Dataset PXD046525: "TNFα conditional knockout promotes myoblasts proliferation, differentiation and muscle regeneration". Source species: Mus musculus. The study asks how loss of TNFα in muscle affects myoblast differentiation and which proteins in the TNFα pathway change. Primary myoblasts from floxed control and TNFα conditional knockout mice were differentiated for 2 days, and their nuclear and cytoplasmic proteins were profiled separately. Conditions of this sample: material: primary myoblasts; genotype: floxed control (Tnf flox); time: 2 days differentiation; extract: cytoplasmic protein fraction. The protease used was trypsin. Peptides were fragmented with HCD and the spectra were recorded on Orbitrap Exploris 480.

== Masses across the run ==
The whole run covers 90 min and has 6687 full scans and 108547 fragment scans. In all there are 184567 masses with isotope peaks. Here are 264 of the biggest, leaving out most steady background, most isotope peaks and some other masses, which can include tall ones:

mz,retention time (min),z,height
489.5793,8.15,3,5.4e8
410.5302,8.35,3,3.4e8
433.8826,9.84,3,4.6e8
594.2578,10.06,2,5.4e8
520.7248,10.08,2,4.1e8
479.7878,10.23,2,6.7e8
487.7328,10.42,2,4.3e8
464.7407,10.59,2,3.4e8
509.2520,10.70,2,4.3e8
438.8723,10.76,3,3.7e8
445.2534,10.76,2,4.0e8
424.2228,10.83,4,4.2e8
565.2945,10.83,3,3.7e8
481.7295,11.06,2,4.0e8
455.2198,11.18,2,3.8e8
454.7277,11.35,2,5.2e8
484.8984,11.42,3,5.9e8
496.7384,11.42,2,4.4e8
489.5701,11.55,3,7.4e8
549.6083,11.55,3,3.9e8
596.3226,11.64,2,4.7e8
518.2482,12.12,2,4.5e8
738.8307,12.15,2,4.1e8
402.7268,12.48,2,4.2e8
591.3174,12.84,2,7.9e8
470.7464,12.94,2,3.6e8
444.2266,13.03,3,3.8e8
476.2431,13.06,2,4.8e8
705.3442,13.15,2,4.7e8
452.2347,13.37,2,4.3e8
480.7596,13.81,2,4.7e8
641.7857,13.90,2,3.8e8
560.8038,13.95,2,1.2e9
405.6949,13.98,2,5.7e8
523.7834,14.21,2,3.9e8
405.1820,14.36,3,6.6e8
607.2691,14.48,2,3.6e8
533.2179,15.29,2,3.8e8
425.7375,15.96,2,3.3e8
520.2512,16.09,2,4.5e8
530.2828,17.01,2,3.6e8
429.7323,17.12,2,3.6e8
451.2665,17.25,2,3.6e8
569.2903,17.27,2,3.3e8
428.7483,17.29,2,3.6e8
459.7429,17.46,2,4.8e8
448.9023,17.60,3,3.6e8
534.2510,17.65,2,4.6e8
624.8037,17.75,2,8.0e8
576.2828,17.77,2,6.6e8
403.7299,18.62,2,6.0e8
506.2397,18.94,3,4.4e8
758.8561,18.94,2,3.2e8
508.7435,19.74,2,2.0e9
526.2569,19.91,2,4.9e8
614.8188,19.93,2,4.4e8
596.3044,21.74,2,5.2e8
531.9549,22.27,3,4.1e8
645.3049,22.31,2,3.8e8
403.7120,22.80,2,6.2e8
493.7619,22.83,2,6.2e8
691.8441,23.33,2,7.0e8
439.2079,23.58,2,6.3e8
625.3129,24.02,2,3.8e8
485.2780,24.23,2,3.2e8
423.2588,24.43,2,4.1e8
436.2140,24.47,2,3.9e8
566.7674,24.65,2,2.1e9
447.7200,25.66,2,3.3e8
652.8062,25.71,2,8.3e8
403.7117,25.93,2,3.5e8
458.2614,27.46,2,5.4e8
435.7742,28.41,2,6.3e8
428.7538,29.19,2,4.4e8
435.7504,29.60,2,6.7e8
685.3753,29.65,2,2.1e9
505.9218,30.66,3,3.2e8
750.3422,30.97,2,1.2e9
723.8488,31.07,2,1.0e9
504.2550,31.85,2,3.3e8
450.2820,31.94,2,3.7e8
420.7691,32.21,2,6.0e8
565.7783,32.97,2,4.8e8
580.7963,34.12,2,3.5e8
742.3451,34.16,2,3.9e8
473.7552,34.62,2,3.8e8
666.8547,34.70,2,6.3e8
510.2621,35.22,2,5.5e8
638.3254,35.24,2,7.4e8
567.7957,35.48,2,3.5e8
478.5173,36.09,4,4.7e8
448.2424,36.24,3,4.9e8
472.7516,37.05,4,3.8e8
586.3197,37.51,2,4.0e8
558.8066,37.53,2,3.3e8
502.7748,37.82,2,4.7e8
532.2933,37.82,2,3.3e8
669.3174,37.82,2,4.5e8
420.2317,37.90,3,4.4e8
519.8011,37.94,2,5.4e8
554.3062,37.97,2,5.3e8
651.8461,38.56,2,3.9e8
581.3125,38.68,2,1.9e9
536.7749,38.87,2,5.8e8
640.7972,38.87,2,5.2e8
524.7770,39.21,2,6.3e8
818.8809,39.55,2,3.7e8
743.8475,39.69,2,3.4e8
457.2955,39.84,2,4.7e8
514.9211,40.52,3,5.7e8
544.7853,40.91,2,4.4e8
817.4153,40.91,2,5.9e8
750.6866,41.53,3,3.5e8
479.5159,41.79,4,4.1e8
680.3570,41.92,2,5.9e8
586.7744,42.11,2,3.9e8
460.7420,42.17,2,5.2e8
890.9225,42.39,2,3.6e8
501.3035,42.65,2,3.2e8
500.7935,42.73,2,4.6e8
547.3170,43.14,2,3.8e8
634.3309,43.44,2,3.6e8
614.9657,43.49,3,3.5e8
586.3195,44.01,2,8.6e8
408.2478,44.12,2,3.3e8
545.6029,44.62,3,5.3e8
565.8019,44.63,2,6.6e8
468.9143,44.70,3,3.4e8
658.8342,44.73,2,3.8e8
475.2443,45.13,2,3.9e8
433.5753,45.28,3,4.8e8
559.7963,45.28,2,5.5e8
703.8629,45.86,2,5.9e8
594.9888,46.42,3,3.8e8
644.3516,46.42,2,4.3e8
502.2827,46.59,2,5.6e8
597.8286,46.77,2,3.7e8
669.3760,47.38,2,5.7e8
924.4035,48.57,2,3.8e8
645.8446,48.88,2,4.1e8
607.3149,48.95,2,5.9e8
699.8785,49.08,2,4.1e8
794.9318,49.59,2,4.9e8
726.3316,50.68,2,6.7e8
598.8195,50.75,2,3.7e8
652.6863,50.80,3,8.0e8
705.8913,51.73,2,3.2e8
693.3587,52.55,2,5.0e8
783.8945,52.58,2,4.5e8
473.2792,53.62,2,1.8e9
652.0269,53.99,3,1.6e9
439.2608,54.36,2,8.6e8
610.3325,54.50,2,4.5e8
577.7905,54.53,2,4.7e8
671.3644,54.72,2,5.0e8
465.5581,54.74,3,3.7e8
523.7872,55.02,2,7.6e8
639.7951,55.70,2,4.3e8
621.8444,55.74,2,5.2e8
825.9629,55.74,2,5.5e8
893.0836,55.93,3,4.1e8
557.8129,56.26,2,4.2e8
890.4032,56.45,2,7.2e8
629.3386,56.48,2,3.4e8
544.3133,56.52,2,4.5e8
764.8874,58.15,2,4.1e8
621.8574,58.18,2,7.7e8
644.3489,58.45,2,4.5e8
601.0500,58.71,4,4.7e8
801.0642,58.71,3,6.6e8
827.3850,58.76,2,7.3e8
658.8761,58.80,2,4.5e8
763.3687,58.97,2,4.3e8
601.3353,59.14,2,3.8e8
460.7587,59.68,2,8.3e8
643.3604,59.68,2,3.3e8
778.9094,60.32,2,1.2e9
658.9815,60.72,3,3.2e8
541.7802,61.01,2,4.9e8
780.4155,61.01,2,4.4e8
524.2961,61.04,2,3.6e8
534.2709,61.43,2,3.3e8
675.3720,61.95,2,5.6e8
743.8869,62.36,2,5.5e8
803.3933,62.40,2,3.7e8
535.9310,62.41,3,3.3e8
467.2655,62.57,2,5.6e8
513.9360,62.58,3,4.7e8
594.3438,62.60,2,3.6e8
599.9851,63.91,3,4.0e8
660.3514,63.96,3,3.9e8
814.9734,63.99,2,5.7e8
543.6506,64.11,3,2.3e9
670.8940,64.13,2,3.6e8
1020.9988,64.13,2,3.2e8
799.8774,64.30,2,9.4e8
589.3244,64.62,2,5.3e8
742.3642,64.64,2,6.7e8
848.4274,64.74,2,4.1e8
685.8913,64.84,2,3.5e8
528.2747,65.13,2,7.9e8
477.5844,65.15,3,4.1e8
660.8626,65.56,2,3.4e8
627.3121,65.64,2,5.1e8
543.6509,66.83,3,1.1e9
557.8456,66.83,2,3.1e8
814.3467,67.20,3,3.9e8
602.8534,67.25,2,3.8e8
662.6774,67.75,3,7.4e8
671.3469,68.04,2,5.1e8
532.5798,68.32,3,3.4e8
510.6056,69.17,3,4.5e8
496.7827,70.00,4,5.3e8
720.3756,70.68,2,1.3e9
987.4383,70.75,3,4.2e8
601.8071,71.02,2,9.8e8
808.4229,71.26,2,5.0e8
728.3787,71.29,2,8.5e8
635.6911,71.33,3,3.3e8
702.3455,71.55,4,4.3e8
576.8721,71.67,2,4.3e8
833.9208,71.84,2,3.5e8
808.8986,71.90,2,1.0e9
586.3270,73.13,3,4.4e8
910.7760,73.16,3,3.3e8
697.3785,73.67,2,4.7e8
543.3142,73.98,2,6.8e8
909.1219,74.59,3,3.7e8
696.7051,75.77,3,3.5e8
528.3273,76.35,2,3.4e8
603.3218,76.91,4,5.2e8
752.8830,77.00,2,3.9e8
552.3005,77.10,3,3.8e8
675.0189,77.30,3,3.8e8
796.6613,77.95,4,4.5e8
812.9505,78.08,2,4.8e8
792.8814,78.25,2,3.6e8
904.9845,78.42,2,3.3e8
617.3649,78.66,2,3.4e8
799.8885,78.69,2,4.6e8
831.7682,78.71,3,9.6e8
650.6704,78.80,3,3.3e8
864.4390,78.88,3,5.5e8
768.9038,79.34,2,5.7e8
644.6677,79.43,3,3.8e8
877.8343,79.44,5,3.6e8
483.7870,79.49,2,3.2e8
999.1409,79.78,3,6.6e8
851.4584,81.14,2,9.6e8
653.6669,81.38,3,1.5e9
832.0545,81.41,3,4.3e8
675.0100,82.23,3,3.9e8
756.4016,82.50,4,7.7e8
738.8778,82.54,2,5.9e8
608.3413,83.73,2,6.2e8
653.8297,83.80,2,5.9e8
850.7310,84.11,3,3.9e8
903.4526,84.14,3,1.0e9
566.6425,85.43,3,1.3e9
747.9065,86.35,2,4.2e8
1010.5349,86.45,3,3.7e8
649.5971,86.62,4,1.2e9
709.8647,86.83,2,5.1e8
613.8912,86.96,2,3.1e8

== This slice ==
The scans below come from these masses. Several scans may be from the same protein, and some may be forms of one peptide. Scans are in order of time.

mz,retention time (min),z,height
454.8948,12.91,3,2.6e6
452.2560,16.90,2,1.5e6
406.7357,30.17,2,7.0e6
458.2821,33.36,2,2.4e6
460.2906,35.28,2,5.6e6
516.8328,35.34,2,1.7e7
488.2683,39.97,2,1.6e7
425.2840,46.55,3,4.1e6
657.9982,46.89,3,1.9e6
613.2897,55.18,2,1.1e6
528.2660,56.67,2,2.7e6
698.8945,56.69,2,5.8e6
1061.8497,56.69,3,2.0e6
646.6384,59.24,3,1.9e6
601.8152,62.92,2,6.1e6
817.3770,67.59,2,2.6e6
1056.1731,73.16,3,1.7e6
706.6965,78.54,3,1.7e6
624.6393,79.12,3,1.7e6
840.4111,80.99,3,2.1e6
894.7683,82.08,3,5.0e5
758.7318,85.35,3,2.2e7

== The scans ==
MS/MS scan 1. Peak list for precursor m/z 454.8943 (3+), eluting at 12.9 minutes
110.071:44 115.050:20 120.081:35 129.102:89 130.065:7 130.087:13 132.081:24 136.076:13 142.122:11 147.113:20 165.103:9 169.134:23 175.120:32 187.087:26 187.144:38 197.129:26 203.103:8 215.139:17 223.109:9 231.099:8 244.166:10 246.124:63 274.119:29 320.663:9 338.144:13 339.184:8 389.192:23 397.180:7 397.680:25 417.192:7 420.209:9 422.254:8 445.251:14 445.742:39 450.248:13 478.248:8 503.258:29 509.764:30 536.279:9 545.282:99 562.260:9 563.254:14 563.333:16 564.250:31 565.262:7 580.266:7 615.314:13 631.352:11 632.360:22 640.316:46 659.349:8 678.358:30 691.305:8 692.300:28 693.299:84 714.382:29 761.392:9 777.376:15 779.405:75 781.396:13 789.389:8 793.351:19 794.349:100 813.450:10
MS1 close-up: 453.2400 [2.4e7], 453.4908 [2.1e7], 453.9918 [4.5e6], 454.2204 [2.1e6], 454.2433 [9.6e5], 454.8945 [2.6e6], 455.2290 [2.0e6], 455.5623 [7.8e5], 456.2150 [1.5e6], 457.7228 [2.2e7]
Assignment: SWAGALHHSSPGR
Conf.: secure
Also possible: none
Fragment matches:
| m/z | ion |
|---|---|
| 110.071 | immonium H |
| 165.103 | y3(2+) |
| 175.120 | y1 |
| 246.124 | a2 |
| 274.119 | b2 |
| 320.663 | y6(2+) |
| 389.192 | y7(2+) |
| 503.258 | y5 |
| 509.764 | y10(2+) |
| 536.279 | y11-H2O(2+) |
| 545.282 | y11(2+) |
| 640.316 | y6 |
| 777.376 | y7 |

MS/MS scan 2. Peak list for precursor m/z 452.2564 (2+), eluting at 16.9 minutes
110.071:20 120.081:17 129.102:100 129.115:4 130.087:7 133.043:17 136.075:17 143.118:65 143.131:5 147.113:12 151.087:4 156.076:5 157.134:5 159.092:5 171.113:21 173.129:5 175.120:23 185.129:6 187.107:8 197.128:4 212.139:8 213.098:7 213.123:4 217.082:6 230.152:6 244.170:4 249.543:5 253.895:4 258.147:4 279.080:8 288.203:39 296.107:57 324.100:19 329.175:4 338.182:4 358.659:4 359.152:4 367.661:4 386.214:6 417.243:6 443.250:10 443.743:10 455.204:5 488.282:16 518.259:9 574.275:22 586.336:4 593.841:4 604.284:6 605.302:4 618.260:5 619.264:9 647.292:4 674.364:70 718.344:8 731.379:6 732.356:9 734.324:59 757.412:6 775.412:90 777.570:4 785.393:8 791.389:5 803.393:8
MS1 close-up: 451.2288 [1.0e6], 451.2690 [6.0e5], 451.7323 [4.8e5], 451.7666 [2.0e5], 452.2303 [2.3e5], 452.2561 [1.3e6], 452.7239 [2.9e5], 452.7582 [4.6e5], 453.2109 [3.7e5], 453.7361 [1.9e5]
Assignment: KTWAEIR
Conf.: secure
Also possible: none
Fragment matches:
| m/z | ion |
|---|---|
| 129.115 | immonium R |
| 159.092 | immonium W |
| 175.120 | y1 |
| 212.139 | b2-H2O |
| 213.123 | b2-NH3 |
| 230.152 | b2 |
| 288.203 | y2 |
| 329.175 | y5-NH3(2+) |
| 417.243 | y3 |
| 443.250 | precursor-H2O(2+) |
| 443.743 | precursor-NH3(2+) |
| 488.282 | y4 |
| 674.364 | y5 |
| 757.412 | y6-H2O |
| 775.412 | y6 |

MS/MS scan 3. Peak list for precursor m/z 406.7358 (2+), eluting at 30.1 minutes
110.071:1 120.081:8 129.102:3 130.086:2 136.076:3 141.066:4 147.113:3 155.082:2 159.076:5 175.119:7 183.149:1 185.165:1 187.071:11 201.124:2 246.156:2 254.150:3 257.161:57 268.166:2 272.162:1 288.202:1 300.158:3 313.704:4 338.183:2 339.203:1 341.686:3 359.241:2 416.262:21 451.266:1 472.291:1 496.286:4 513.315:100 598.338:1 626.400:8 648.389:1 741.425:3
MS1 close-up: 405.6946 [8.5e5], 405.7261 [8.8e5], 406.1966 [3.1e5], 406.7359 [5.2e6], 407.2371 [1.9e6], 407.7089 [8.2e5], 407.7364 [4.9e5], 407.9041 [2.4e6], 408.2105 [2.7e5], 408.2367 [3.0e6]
Assignment: ADLPGIAR
Conf.: secure
Also possible: none
Fragment matches:
| m/z | ion |
|---|---|
| 155.082 | int. PG |
| 159.076 | a2 |
| 175.119 | y1 |
| 187.071 | b2 |
| 246.156 | y2 |
| 257.161 | y5(2+) |
| 268.166 | int. LPG |
| 272.162 | a3 |
| 300.158 | b3 |
| 313.704 | y6(2+) |
| 339.203 | int. PGIA |
| 359.241 | y3 |
| 416.262 | y4 |
| 496.286 | y5-NH3 |
| 513.315 | y5 |
| 626.400 | y6 |
| 741.425 | y7 |

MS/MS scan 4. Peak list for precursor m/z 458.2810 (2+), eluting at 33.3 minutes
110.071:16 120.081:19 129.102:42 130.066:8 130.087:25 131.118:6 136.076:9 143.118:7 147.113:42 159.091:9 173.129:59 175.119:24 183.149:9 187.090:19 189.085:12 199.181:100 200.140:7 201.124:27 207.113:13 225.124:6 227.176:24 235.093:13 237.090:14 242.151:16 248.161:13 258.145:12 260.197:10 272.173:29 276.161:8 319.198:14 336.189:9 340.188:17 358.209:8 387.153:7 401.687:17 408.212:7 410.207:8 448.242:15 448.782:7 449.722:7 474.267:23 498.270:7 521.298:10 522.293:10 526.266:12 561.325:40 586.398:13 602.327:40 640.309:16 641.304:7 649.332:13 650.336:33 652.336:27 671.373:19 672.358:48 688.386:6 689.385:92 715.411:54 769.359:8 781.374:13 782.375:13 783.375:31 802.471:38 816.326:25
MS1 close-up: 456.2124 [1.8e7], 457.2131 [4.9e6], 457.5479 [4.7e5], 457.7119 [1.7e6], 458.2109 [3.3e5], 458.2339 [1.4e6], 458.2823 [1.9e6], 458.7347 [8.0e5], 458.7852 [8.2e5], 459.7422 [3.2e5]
Assignment: LLQLEATK
Conf.: secure
Also possible: none
Fragment matches:
| m/z | ion |
|---|---|
| 129.102 | y1-H2O |
| 130.087 | y1-NH3 |
| 147.113 | y1 |
| 199.181 | a2 |
| 227.176 | b2 |
| 248.161 | y2 |
| 319.198 | y3 |
| 336.189 | y6-H2O(2+) |
| 448.242 | y4 |
| 561.325 | y5 |
| 671.373 | y6-H2O |
| 672.358 | y6-NH3 |
| 689.385 | y6 |
| 802.471 | y7 |

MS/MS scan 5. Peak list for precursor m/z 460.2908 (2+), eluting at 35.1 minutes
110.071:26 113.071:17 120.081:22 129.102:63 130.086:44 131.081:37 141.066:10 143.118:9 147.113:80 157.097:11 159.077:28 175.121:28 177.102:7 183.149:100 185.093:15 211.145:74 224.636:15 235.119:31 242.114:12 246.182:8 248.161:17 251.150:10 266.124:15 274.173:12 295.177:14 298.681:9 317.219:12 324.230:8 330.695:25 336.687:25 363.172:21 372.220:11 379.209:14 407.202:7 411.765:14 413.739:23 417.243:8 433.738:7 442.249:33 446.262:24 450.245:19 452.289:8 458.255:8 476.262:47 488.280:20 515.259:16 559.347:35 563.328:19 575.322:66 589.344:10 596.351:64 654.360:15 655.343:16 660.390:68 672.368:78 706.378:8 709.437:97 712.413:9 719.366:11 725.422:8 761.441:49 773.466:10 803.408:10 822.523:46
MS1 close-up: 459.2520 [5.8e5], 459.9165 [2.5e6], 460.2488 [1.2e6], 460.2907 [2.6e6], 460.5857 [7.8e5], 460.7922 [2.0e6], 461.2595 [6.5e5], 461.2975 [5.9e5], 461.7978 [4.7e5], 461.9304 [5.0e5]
Assignment: PLIHQALK
Conf.: secure
Also possible: none
Fragment matches:
| m/z | ion |
|---|---|
| 110.071 | immonium H |
| 129.102 | y1-H2O |
| 130.086 | y1-NH3 |
| 147.113 | y1 |
| 183.149 | a2 |
| 211.145 | b2 |
| 251.150 | int. IH |
| 266.124 | int. HQ |
| 295.177 | b5(2+) |
| 298.681 | y5(2+) |
| 324.230 | b3 |
| 330.695 | b6(2+) |
| 379.209 | int. IHQ |
| 411.765 | y7(2+) |
| 450.245 | int. IHQA |
| 589.344 | b5 |
| 596.351 | y5 |
| 660.390 | b6 |
| 709.437 | y6 |
| 773.466 | b7 |
| 822.523 | y7 |

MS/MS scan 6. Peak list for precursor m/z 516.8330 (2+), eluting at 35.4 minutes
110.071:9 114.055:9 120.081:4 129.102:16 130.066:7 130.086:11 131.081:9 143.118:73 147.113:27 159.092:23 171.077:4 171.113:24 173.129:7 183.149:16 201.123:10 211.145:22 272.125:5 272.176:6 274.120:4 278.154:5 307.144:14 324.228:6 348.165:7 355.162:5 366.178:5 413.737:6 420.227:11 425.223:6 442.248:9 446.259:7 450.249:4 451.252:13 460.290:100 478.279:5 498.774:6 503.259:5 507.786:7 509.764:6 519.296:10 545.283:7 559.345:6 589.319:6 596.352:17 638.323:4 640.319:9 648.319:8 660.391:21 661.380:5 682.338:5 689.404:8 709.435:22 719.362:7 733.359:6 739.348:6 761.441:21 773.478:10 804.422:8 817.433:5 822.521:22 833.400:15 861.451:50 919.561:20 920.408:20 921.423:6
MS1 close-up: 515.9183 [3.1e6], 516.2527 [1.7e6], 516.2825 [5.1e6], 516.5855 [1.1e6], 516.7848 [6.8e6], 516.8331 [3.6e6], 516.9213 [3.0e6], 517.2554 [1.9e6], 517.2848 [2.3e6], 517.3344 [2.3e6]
Compared with scan 5, this peptide measures about 113.08 Da heavier. The peaks in common include that scan's y1, y5, y6 and y7. Moved by the same mass: scan 5's b2 to 324.228 (b3 here).
Assignment: IPLIHQALK
Conf.: secure
Also possible: none
Fragment matches:
| m/z | ion |
|---|---|
| 110.071 | immonium H |
| 129.102 | y1-H2O |
| 130.086 | y1-NH3 |
| 147.113 | y1 |
| 183.149 | a2 |
| 211.145 | b2 |
| 324.228 | b3 |
| 450.249 | int. IHQA |
| 460.290 | y8(2+) |
| 596.352 | y5 |
| 709.435 | y6 |
| 822.521 | y7 |
Likely interfering peptide: AVGDGIVLC[Carbamidomethyl]K, 2+, precursor 516.28. Ions: b2 171.113, y2 307.144, y3 420.227, y4 519.296, y6 689.404, y8 861.451

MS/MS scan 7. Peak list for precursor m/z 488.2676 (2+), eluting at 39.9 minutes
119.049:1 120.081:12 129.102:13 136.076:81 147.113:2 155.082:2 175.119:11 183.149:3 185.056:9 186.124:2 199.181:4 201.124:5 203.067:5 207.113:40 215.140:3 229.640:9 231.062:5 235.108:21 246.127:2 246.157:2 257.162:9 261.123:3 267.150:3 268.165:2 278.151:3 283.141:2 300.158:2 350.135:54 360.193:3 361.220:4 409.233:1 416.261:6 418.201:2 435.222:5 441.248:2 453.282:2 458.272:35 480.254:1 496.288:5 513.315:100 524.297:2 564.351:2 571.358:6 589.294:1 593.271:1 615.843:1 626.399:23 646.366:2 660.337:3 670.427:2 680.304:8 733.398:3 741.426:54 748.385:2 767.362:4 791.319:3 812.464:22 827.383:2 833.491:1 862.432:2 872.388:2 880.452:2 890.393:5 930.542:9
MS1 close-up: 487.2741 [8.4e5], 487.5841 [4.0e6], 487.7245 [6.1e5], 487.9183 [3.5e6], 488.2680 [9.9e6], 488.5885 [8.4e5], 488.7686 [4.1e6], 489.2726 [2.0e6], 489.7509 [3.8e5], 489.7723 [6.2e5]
Against scan 3, this peptide measures about 163.06 Da heavier. Recurring here: that scan's y1, y2, y4, y5, y5(2+), y6 and y7. Moved by the same mass: that scan's b2 to 350.135 (b3 here).
Assignment: YADLPGIAR
Conf.: secure
Also possible: none
Fragment matches:
| m/z | ion |
|---|---|
| 136.076 | immonium Y |
| 155.082 | int. PG |
| 175.119 | y1 |
| 207.113 | a2 |
| 235.108 | b2 |
| 246.157 | y2 |
| 257.162 | y5(2+) |
| 268.165 | int. LPG |
| 300.158 | int. ADL |
| 350.135 | b3 |
| 416.261 | y4 |
| 496.288 | y5-NH3 |
| 513.315 | y5 |
| 626.399 | y6 |
| 741.426 | y7 |
| 812.464 | y8 |

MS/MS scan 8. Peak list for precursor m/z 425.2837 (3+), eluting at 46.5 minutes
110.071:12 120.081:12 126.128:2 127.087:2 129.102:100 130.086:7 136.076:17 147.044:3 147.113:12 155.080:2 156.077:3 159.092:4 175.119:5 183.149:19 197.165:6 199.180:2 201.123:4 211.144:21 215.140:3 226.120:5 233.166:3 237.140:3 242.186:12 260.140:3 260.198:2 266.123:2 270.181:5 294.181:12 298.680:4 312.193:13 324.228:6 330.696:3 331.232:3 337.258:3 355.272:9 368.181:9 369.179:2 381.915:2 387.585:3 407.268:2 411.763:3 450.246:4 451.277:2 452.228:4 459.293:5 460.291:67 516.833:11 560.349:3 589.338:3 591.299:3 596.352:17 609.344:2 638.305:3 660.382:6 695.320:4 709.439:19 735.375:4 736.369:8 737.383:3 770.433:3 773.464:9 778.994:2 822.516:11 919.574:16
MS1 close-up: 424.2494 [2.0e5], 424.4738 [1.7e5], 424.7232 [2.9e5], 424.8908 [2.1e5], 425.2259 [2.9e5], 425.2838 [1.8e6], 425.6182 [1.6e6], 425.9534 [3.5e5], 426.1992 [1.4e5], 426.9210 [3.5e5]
Compared with scan 6, the neutral mass is about 241.18 Da heavier. Recurring here: that scan's y1, y5, y6, y7 and y8(2+).
Assignment: LKIPLIHQALK
Conf.: secure
Also possible: none
Fragment matches:
| m/z | ion |
|---|---|
| 110.071 | immonium H |
| 129.102 | y1-H2O |
| 130.086 | y1-NH3 |
| 147.113 | y1 |
| 242.186 | b2 |
| 260.198 | y2 |
| 298.680 | y5(2+) |
| 324.228 | int. IPL |
| 331.232 | y3 |
| 337.258 | b3-H2O |
| 355.272 | b3 |
| 411.763 | y7(2+) |
| 450.246 | int. IHQA |
| 459.293 | y4 |
| 460.291 | y8(2+) |
| 516.833 | y9(2+) |
| 596.352 | y5 |
| 660.382 | int. PLIHQA |
| 709.439 | y6 |
| 822.516 | y7 |
| 919.574 | y8 |

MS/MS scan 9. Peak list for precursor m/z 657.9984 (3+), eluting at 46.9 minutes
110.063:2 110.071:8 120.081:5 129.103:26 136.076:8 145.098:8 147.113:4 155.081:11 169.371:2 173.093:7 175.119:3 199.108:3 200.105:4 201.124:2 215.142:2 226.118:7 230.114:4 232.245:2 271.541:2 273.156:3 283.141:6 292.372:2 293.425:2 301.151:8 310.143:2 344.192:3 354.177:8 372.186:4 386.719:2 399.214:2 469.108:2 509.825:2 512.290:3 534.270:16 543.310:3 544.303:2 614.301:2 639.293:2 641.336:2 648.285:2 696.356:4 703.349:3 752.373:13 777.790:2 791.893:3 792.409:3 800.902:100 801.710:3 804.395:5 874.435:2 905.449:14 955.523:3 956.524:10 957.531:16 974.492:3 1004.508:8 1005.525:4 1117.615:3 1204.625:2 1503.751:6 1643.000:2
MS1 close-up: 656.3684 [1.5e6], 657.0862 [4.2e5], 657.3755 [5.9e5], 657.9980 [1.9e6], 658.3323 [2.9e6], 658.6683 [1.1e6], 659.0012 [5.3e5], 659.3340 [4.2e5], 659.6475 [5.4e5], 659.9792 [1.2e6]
Assignment: ATAGAPPDSSLVTYELHSR
Conf.: secure
Also possible: none
Fragment matches:
| m/z | ion |
|---|---|
| 110.071 | immonium H |
| 136.076 | immonium Y |
| 145.098 | a2 |
| 155.081 | b2-H2O |
| 173.093 | b2 |
| 175.119 | y1 |
| 200.105 | y3(2+) |
| 201.124 | int. SL |
| 226.118 | b3-H2O |
| 230.114 | int. TAG |
| 273.156 | a4 |
| 283.141 | b4-H2O |
| 301.151 | b4 |
| 344.192 | a5 |
| 354.177 | b5-H2O |
| 372.186 | b5 |
| 399.214 | y3 |
| 512.290 | y4 |
| 641.336 | y5 |
| 752.373 | y13(2+) |
| 791.893 | y14-H2O(2+) |
| 800.902 | y14(2+) |
| 804.395 | y6 |
| 905.449 | y7 |
| 1004.508 | y8 |
| 1117.615 | y9 |
| 1204.625 | y10 |
| 1503.751 | y13 |

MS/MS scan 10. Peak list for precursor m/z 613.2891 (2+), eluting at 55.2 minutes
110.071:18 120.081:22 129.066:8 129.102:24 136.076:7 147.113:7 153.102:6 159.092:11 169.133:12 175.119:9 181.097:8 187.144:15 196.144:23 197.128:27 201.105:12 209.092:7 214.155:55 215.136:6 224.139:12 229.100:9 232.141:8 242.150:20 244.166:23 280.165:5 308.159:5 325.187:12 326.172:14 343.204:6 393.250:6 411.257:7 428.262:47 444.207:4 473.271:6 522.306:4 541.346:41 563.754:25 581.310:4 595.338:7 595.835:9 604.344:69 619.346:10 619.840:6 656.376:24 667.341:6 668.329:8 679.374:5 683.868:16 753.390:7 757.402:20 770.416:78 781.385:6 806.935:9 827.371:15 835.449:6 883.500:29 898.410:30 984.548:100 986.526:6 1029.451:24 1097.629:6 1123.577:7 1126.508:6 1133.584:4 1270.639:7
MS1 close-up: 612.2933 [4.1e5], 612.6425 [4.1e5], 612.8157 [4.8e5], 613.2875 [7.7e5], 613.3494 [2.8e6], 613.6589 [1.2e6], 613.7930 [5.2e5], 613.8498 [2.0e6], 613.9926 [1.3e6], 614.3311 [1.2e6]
Assignment: VPMASCDFSIR
Conf.: secure
Also possible: none
Fragment matches:
| m/z | ion |
|---|---|
| 120.081 | immonium F |
| 169.133 | a2 |
| 175.119 | y1 |
| 197.128 | b2 |
| 522.306 | y4 |
| 563.754 | y10(2+) |
| 827.371 | y7 |
| 898.410 | y8 |
| 1029.451 | y9 |
| 1126.508 | y10 |

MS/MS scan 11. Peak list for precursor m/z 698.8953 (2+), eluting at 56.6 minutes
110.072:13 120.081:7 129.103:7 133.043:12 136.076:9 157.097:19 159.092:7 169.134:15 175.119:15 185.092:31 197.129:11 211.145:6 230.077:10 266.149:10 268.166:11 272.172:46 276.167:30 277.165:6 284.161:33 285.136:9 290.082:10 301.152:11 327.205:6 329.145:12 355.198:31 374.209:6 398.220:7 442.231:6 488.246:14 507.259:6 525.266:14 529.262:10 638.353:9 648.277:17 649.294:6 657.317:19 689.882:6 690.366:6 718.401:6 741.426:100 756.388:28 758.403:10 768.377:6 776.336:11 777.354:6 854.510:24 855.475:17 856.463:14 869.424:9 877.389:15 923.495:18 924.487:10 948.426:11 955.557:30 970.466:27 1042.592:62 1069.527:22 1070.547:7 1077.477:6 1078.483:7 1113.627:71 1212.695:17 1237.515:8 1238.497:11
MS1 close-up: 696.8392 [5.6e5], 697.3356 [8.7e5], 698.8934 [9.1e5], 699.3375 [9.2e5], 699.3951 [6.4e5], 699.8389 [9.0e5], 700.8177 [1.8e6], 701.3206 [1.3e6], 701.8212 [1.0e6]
Assignment: SPVASTLPELVQR
Conf.: secure
Also possible: none
Fragment matches:
| m/z | ion |
|---|---|
| 157.097 | a2 |
| 169.134 | int. PV-CO |
| 175.119 | y1 |
| 185.092 | b2 |
| 197.129 | int. PV |
| 211.145 | int. LP |
| 266.149 | b3-H2O |
| 268.166 | int. PVA |
| 284.161 | b3 |
| 327.205 | a4 |
| 355.198 | b4 |
| 442.231 | b5 |
| 525.266 | b6-H2O |
| 638.353 | b7-H2O |
| 689.882 | precursor-H2O(2+) |
| 741.426 | y6 |
| 854.510 | y7 |
| 955.557 | y8 |
| 1042.592 | y9 |
| 1113.627 | y10 |
| 1212.695 | y11 |

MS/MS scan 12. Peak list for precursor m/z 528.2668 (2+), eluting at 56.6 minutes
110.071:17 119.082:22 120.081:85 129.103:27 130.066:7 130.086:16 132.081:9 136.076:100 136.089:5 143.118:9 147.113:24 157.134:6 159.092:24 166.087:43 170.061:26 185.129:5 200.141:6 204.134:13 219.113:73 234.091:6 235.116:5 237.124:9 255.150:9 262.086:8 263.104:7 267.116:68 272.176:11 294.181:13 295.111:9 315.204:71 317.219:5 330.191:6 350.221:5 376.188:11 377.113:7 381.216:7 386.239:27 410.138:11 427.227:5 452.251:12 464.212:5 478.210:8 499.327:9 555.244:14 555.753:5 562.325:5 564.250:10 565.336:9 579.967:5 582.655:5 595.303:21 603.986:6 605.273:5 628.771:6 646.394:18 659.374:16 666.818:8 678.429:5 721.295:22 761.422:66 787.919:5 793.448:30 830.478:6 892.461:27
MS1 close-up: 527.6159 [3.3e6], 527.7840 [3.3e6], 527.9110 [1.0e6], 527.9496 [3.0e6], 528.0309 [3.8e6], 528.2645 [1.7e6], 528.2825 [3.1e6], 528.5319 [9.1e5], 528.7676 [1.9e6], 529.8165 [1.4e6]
Assignment: YMDFLAPAK
Conf.: secure
Also possible: none
Fragment matches:
| m/z | ion |
|---|---|
| 120.081 | immonium F |
| 129.103 | y1-H2O |
| 130.086 | y1-NH3 |
| 136.076 | immonium Y |
| 147.113 | y1 |
| 157.134 | int. LA-CO |
| 185.129 | int. LA |
| 200.141 | y2-H2O |
| 263.104 | int. DF |
| 267.116 | a2 |
| 295.111 | b2 |
| 315.204 | y3 |
| 376.188 | int. DFL |
| 381.216 | y7(2+) |
| 386.239 | y4 |
| 410.138 | b3 |
| 499.327 | y5 |
| 646.394 | y6 |
| 761.422 | y7 |
| 892.461 | y8 |

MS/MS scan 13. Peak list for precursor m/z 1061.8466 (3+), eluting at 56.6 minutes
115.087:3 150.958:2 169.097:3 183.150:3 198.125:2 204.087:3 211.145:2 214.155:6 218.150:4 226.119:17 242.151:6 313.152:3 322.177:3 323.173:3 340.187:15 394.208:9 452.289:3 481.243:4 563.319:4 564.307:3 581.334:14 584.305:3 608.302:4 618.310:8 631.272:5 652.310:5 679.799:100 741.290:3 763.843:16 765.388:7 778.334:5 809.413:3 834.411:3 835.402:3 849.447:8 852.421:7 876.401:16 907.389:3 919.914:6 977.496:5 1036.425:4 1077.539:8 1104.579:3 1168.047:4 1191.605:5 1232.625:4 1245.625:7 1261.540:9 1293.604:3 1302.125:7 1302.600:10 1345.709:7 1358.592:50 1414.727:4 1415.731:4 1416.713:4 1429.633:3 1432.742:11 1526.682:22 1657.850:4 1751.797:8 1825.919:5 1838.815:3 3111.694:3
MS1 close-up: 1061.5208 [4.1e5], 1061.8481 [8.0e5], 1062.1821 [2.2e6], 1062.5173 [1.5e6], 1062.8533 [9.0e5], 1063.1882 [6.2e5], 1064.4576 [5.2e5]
Assignment: QLPLEPGNPTGQISPQPAPPQEEC[Carbamidomethyl]PSSEAK
Conf.: secure
Also possible: none
Fragment matches:
| m/z | ion |
|---|---|
| 169.097 | int. PA |
| 183.150 | int. LP-CO |
| 198.125 | int. PQ-CO |
| 211.145 | int. LP |
| 214.155 | a2 |
| 218.150 | y2 |
| 226.119 | int. PQ |
| 242.151 | b2 |
| 313.152 | int. NPT |
| 322.177 | b3-NH3 |
| 323.173 | int. PQP |
| 340.187 | int. PLE |
| 394.208 | int. PQPA |
| 452.289 | b4 |
| 563.319 | b5-H2O |
| 564.307 | b5-NH3 |
| 581.334 | b5 |
| 584.305 | int. PTGQIS |
| 608.302 | int. PLEPGN |
| 618.310 | y6 |
| 631.272 | y11(2+) |
| 679.799 | y12(2+) |
| 741.290 | int. PPQEEC[Carbamidomethyl] |
| 763.843 | y14(2+) |
| 778.334 | y7 |
| 849.447 | b8 |
| 876.401 | y16(2+) |
| 907.389 | y8 |
| 919.914 | y17(2+) |
| 1036.425 | y9 |
| 1104.579 | b11 |
| 1168.047 | y22(2+) |
| 1232.625 | b12 |
| 1261.540 | y11 |
| 1293.604 | y25-NH3(2+) |
| 1302.125 | y25(2+) |
| 1345.709 | b13 |
| 1358.592 | y12 |
| 1414.727 | b14-H2O |
| 1415.731 | b14-NH3 |
| 1429.633 | y13 |
| 1432.742 | b14 |
| 1526.682 | y14 |
| 1657.850 | b16 |
| 1751.797 | y16 |
| 1825.919 | b18 |
| 1838.815 | y17 |

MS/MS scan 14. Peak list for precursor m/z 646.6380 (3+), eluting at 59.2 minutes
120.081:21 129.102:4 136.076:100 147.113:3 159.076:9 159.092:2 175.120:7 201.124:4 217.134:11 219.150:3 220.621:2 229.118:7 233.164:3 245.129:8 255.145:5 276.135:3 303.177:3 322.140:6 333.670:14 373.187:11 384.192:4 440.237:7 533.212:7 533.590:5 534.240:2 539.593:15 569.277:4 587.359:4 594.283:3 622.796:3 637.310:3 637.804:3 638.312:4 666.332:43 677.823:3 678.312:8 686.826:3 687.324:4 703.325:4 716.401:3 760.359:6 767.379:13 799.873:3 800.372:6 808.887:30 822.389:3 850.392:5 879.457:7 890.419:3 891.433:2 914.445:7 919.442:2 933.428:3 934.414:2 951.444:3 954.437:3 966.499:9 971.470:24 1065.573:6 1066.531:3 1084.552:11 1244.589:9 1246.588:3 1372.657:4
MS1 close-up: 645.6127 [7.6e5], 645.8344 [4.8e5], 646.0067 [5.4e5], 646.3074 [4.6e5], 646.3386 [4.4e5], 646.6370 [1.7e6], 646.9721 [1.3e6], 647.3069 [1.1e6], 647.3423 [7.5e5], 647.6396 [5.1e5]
Assignment: TGYPFQC[Carbamidomethyl]LGFTPEHQR
Conf.: secure
Also possible: none
Fragment matches:
| m/z | ion |
|---|---|
| 120.081 | immonium F |
| 136.076 | immonium Y |
| 159.076 | b2 |
| 175.120 | y1 |
| 217.134 | int. PF-CO |
| 220.621 | y3(2+) |
| 245.129 | int. PF |
| 276.135 | y4-H2O(2+) |
| 303.177 | y2 |
| 322.140 | b3 |
| 333.670 | y5(2+) |
| 373.187 | int. PFQ |
| 384.192 | y6(2+) |
| 440.237 | y3 |
| 539.593 | y13(3+) |
| 569.277 | y4 |
| 622.796 | y10(2+) |
| 666.332 | y5 |
| 677.823 | y11-H2O(2+) |
| 678.312 | y11-NH3(2+) |
| 686.826 | y11(2+) |
| 687.324 | y11(2+) M+1 |
| 703.325 | int. PFQC[Carbamidomethyl]LG |
| 760.359 | y12(2+) |
| 767.379 | y6 |
| 799.873 | y13-H2O(2+) |
| 800.372 | y13-NH3(2+) |
| 808.887 | y13(2+) |
| 890.419 | y14(2+) |
| 914.445 | y7 |
| 954.437 | y8-NH3 |
| 971.470 | y8 |
| 1084.552 | y9 |
| 1244.589 | y10 |

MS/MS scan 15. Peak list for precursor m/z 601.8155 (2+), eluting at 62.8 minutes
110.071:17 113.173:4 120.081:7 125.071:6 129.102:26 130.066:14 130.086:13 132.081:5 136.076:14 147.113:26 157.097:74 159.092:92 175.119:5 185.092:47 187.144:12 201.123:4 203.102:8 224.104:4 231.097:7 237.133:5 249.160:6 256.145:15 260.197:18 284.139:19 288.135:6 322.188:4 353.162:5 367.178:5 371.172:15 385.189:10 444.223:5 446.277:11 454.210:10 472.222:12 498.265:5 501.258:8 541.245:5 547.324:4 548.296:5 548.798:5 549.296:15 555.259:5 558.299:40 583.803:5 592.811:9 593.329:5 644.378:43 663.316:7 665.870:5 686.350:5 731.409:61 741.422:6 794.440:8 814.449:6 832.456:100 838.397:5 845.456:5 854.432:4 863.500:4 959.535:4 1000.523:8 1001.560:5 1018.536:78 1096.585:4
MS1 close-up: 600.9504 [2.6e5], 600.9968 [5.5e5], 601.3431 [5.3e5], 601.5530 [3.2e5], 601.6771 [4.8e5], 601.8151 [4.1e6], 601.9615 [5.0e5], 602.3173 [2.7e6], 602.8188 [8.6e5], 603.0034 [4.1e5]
Assignment: SPWTSPTWLK
Conf.: secure
Also possible: none
Fragment matches:
| m/z | ion |
|---|---|
| 129.102 | y1-H2O |
| 130.086 | y1-NH3 |
| 147.113 | y1 |
| 157.097 | a2 |
| 159.092 | immonium W |
| 185.092 | b2 |
| 256.145 | int. PW-CO |
| 260.197 | y2 |
| 284.139 | int. PW |
| 288.135 | int. WT |
| 353.162 | b3-H2O |
| 367.178 | int. PWT-H2O |
| 371.172 | b3 |
| 385.189 | int. PWT |
| 444.223 | a4 |
| 446.277 | y3 |
| 454.210 | b4-H2O |
| 472.222 | b4 |
| 501.258 | y8-NH3(2+) |
| 541.245 | b5-H2O |
| 547.324 | y4 |
| 549.296 | y9-H2O(2+) |
| 558.299 | y9(2+) |
| 592.811 | precursor-H2O(2+) |
| 644.378 | y5 |
| 731.409 | y6 |
| 814.449 | y7-H2O |
| 832.456 | y7 |
| 1000.523 | y8-H2O |
| 1018.536 | y8 |

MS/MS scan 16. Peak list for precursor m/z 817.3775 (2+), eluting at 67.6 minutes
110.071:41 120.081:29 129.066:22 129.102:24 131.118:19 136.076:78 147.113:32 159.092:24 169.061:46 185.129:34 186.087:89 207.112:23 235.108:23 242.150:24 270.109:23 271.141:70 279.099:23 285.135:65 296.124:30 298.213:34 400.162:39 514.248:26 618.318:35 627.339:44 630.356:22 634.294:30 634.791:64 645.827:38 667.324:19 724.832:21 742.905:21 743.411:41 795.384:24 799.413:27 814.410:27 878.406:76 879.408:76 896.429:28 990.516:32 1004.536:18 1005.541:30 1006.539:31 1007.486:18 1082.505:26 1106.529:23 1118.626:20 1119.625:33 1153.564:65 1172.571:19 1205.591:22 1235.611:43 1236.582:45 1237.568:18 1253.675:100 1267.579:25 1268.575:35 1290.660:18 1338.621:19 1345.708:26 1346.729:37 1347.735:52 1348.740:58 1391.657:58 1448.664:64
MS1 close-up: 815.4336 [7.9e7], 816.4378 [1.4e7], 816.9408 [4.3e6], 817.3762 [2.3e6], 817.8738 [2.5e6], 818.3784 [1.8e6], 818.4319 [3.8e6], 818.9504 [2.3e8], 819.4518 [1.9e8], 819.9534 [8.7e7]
Assignment: unknown

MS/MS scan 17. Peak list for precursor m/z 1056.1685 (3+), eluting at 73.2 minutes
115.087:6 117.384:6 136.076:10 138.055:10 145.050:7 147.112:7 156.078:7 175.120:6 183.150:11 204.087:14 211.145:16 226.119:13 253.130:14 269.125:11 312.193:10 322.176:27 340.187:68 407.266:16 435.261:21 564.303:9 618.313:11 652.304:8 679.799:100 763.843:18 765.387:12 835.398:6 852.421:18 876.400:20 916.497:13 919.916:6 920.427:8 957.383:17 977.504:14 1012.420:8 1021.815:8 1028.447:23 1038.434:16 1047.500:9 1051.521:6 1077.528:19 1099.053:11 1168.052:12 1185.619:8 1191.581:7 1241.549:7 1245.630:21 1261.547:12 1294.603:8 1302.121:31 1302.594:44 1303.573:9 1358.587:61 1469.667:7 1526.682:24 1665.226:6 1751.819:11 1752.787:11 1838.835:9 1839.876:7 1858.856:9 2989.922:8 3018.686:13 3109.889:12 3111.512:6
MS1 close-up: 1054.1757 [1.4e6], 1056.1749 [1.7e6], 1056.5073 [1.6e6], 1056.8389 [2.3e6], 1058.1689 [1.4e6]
Relative to scan 13, the neutral mass is about 17.03 Da lighter. Shared peaks include scan 13's y14, y14(2+), y16, y16(2+), y17, y17(2+), y22(2+) and y25(2+). Shifted by that mass: scan 13's b4 to 435.261, b5 to 564.303.
Assignment: [Gln->pyro-Glu]-QLPLEPGNPTGQISPQPAPPQEEC[Carbamidomethyl]PSSEAK
Conf.: probable
Also possible: none
Fragment matches:
| m/z | ion |
|---|---|
| 147.112 | y1 |
| 269.125 | int. PGN |
| 322.176 | b3 |
| 340.187 | int. PLE |
| 407.266 | a4 |
| 435.261 | b4 |
| 564.303 | b5 |
| 618.313 | y6 |
| 679.799 | y12(2+) |
| 763.843 | y14(2+) |
| 876.400 | y16(2+) |
| 919.916 | y17(2+) |
| 1168.052 | y22(2+) |
| 1261.547 | y11 |
| 1302.121 | y25(2+) |
| 1358.587 | y12 |
| 1526.682 | y14 |
| 1751.819 | y16 |
| 1838.835 | y17 |

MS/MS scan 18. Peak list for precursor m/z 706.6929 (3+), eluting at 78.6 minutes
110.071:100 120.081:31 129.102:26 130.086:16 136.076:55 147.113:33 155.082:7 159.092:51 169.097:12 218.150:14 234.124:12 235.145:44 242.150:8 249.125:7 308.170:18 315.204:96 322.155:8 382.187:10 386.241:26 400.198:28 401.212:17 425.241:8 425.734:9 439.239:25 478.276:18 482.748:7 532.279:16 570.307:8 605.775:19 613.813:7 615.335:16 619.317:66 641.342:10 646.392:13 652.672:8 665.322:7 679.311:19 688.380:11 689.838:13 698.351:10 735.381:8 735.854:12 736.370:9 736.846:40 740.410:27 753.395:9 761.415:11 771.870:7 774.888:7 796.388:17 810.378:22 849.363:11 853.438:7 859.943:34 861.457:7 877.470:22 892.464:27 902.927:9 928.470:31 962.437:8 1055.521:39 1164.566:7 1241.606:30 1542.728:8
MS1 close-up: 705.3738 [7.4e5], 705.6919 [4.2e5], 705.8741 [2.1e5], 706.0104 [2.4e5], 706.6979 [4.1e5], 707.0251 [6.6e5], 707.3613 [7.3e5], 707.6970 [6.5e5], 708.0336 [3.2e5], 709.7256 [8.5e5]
Against scan 12, this peptide measures about 1062.54 Da heavier. Recurring here: that scan's y1, y3, y4, y6, y7 and y8.
Assignment: YVHGIAVHWYMDFLAPAK
Conf.: secure
Also possible: none
Fragment matches:
| m/z | ion |
|---|---|
| 110.071 | immonium H |
| 120.081 | immonium F |
| 129.102 | y1-H2O |
| 130.086 | y1-NH3 |
| 136.076 | immonium Y |
| 147.113 | y1 |
| 159.092 | immonium W |
| 169.097 | int. AP |
| 218.150 | y2 |
| 235.145 | a2 |
| 242.150 | int. GIA |
| 308.170 | int. HGI |
| 315.204 | y3 |
| 382.187 | b3-H2O |
| 386.241 | y4 |
| 400.198 | b3 |
| 439.239 | b8(2+) |
| 532.279 | b9(2+) |
| 570.307 | b5 |
| 613.813 | b10(2+) |
| 619.317 | y16(3+) |
| 641.342 | b6 |
| 646.392 | y6 |
| 689.838 | y11(2+) |
| 736.846 | b12(2+) |
| 740.410 | b7 |
| 761.415 | y7 |
| 774.888 | y13(2+) |
| 810.378 | b13(2+) |
| 859.943 | y15(2+) |
| 877.470 | b8 |
| 892.464 | y8 |
| 928.470 | y16(2+) |
| 1055.521 | y9 |
| 1241.606 | y10 |

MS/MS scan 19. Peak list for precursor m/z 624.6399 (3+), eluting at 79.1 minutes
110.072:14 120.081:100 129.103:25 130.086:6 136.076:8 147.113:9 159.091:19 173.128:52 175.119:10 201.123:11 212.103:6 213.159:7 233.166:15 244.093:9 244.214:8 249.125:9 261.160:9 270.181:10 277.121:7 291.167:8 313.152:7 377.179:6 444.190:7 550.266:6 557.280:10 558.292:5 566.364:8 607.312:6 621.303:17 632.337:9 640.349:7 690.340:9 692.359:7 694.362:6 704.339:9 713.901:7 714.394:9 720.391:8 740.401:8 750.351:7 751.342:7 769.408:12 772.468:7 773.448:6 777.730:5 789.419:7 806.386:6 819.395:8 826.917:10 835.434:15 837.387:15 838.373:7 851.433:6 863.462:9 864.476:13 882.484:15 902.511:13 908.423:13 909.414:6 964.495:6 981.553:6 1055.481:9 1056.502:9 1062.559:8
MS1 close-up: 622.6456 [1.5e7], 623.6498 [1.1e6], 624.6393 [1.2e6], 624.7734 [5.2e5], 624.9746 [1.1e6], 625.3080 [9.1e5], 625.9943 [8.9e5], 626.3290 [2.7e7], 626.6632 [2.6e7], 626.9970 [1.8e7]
Assignment: LFPNTMLFASEAC[Carbamidomethyl]VGSK
Conf.: secure
Also possible: none
Fragment matches:
| m/z | ion |
|---|---|
| 120.081 | immonium F |
| 129.103 | y1-H2O |
| 130.086 | y1-NH3 |
| 147.113 | y1 |
| 233.166 | a2 |
| 261.160 | b2 |
| 291.167 | y3 |
| 313.152 | int. PNT |
| 444.190 | int. PNTM |
| 550.266 | y5 |
| 557.280 | int. PNTML |
| 621.303 | y6 |
| 704.339 | b6 |
| 750.351 | y7 |
| 806.386 | y15(2+) |
| 837.387 | y8 |
| 908.423 | y9 |
| 964.495 | b8 |
| 1055.481 | y10 |

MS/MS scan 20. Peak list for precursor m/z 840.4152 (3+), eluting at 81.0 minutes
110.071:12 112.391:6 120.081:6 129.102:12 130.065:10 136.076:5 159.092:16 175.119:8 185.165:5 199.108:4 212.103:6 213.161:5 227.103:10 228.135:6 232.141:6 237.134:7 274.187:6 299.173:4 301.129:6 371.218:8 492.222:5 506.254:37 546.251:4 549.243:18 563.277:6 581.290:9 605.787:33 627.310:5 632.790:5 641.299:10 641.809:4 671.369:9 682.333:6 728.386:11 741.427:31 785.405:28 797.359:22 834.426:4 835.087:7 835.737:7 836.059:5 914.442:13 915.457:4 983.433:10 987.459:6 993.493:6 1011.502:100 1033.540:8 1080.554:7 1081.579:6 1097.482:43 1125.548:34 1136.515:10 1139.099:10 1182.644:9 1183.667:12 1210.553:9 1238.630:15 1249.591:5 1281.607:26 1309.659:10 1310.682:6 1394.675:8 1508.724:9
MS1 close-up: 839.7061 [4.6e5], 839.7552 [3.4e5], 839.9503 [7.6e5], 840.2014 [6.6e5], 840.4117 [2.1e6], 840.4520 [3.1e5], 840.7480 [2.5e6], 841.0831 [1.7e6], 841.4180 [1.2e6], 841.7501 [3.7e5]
Assignment: HVTGWTDWNLALNPEGGPNWVR
Conf.: secure
Also possible: none
Fragment matches:
| m/z | ion |
|---|---|
| 110.071 | immonium H |
| 159.092 | immonium W |
| 175.119 | y1 |
| 199.108 | int. PE-CO |
| 212.103 | int. NP |
| 227.103 | int. PE |
| 228.135 | int. NL |
| 237.134 | b2 |
| 274.187 | y2 |
| 299.173 | int. NLA |
| 301.129 | int. WN |
| 492.222 | b8(2+) |
| 506.254 | y9(2+) |
| 549.243 | b9(2+) |
| 563.277 | y10(2+) |
| 581.290 | b5 |
| 605.787 | b10(2+) |
| 632.790 | b11-NH3(2+) |
| 641.299 | b11(2+) |
| 671.369 | y5 |
| 682.333 | b6 |
| 728.386 | y6 |
| 785.405 | y7 |
| 797.359 | b7 |
| 914.442 | y8 |
| 983.433 | b8 |
| 993.493 | y9-H2O |
| 1011.502 | y9 |
| 1097.482 | b9 |
| 1125.548 | y10 |
| 1210.553 | b10 |
| 1238.630 | y11 |
| 1281.607 | b11 |
| 1309.659 | y12 |
| 1394.675 | b12 |
| 1508.724 | b13 |

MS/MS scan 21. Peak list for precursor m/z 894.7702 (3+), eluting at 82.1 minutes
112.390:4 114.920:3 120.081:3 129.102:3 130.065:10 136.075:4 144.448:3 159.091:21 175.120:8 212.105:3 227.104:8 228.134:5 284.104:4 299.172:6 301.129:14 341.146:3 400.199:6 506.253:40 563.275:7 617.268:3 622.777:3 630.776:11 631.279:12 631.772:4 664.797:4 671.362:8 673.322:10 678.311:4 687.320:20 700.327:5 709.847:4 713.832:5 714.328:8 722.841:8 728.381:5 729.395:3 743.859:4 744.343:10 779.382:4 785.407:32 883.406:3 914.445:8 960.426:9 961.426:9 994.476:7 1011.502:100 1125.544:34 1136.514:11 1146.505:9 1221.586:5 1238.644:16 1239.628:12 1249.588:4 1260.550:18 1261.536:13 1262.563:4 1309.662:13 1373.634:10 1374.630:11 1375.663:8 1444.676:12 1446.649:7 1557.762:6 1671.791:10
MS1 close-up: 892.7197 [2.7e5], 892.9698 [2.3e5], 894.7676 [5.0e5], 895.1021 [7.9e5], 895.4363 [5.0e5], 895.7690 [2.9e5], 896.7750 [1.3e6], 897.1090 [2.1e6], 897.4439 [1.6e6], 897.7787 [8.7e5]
Relative to scan 20, this peptide measures about 163.07 Da heavier. The peaks in common include that scan's y7, y8, y9, y9(2+), y10, y10(2+), y11 and y12. Shifted by that mass: scan 20's b2 to 400.199 (b3 here), b5 to 744.343 (b6 here), b7 to 960.426 (b8 here), b8 to 1146.505 (b9 here), b9 to 1260.550 (b10 here).
Assignment: YHVTGWTDWNLALNPEGGPNWVR
Conf.: secure
Also possible: none
Fragment matches:
| m/z | ion |
|---|---|
| 136.075 | immonium Y |
| 159.091 | immonium W |
| 175.120 | y1 |
| 212.105 | int. NP |
| 227.104 | int. PE |
| 228.134 | int. NL |
| 299.172 | int. NLA |
| 301.129 | b2 |
| 341.146 | int. NPE |
| 400.199 | b3 |
| 506.253 | y9(2+) |
| 563.275 | y10(2+) |
| 630.776 | b10(2+) |
| 631.279 | b10(2+) M+1 |
| 671.362 | y5 |
| 678.311 | b11-H2O(2+) |
| 687.320 | b11(2+) |
| 713.832 | b12-H2O(2+) |
| 714.328 | b12-NH3(2+) |
| 722.841 | b12(2+) |
| 728.381 | y6 |
| 744.343 | b6 |
| 779.382 | b13(2+) |
| 785.407 | y7 |
| 914.445 | y8 |
| 960.426 | b8 |
| 961.426 | b8 M+1 |
| 994.476 | y9-NH3 |
| 1011.502 | y9 |
| 1125.544 | y10 |
| 1146.505 | b9 |
| 1221.586 | y11-NH3 |
| 1238.644 | y11 |
| 1260.550 | b10 |
| 1309.662 | y12 |
| 1373.634 | b11 |
| 1374.630 | b11 M+1 |
| 1444.676 | b12 |
| 1557.762 | b13 |
| 1671.791 | b14 |

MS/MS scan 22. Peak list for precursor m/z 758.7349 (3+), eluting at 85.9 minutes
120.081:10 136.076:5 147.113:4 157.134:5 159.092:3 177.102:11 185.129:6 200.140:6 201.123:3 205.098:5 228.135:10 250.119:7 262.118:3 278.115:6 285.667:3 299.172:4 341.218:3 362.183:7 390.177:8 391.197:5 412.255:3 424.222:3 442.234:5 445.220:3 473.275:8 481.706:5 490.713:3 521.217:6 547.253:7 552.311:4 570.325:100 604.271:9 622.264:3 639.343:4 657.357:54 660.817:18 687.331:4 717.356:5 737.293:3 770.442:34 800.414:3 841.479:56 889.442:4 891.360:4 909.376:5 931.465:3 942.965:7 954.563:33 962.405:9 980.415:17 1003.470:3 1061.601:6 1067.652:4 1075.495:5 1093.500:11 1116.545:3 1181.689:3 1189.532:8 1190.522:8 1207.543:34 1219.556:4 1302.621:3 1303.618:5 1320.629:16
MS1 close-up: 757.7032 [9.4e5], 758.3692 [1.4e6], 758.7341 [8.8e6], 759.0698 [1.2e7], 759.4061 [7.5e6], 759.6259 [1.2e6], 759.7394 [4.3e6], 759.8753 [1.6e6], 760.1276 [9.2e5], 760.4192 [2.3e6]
Assignment: GFGGAMTDATALNILALSPPTQK
Conf.: secure
Also possible: none
Fragment matches:
| m/z | ion |
|---|---|
| 120.081 | immonium F |
| 147.113 | y1 |
| 157.134 | int. AL-CO |
| 177.102 | a2 |
| 185.129 | int. AL |
| 201.123 | int. LS |
| 205.098 | b2 |
| 228.135 | y4-H2O(2+) |
| 262.118 | b3 |
| 285.667 | y5(2+) |
| 299.172 | int. ALN |
| 341.218 | int. LNI |
| 362.183 | a5 |
| 390.177 | b5 |
| 412.255 | int. ALNI |
| 424.222 | int. PPTQ |
| 473.275 | y4 |
| 521.217 | b6 |
| 552.311 | y5-H2O |
| 570.325 | y5 |
| 622.264 | b7 |
| 639.343 | y6-H2O |
| 657.357 | y6 |
| 737.293 | b8 |
| 770.442 | y7 |
| 841.479 | y8 |
| 891.360 | b10-H2O |
| 909.376 | b10 |
| 954.563 | y9 |
| 962.405 | b11-H2O |
| 980.415 | b11 |
| 1067.652 | y10 |
| 1075.495 | b12-H2O |
| 1093.500 | b12 |
| 1181.689 | y11 |
| 1189.532 | b13-H2O |
| 1190.522 | b13-NH3 |
| 1207.543 | b13 |
| 1302.621 | b14-H2O |
| 1320.629 | b14 |

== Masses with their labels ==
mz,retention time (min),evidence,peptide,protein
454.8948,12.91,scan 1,SWAGALHHSSPGR,Map7d1
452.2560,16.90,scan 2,KTWAEIR,Map7d1
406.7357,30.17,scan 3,ADLPGIAR,Dctn2
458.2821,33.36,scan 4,LLQLEATK,Dctn2
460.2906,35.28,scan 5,PLIHQALK,Gba1 (or a close relative)
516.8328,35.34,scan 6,IPLIHQALK,Gba1
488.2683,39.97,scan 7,YADLPGIAR,Dctn2
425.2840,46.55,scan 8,LKIPLIHQALK,Gba1
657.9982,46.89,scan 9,ATAGAPPDSSLVTYELHSR,Dctn2
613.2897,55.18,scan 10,VPMASCDFSIR,Gba1
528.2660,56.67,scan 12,YMDFLAPAK,Gba1
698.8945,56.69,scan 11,SPVASTLPELVQR,Dctn2
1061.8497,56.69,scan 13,QLPLEPGNPTGQISPQPAPPQEEC[Carbamidomethyl]PSSEAK,Map7d1
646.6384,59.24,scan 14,TGYPFQC[Carbamidomethyl]LGFTPEHQR,Gba1
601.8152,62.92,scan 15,SPWTSPTWLK,Gba1
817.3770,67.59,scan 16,unassigned,-
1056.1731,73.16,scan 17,[Gln->pyro-Glu]-QLPLEPGNPTGQISPQPAPPQEEC[Carbamidomethyl]PSSEAK,Map7d1
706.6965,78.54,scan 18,YVHGIAVHWYMDFLAPAK,Gba1
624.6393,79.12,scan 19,LFPNTMLFASEAC[Carbamidomethyl]VGSK,Gba1
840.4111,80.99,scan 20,HVTGWTDWNLALNPEGGPNWVR,Gba1
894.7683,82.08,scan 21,YHVTGWTDWNLALNPEGGPNWVR,Gba1
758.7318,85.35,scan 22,GFGGAMTDATALNILALSPPTQK,Gba1

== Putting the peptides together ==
- Scans 1, 2, 13 and 17: 3 peptides of MAP7 domain-containing protein 1 (Map7d1, A2AJI0). These scans cover residues 65-94, 223-229 and 234-246 of its 846 residues.
- Scans 3, 4, 7, 9 and 11: 5 peptides of Dynactin subunit 2 (Dctn2, Q99KJ8). These scans cover residues 6-14, 178-185, 195-213 and 321-333 of its 402 residues.
- Scans 5, 6, 8, 10, 12, 14, 15, 18, 19, 20, 21 and 22: 12 peptides of Lysosomal acid glucosylceramidase (Gba1, P17439). These scans cover residues 99-121, 140-150, 175-185, 196-205, 261-276, 322-339, 348-364 and 391-413 of its 515 residues. 1 of the peptides could also come from a close relative.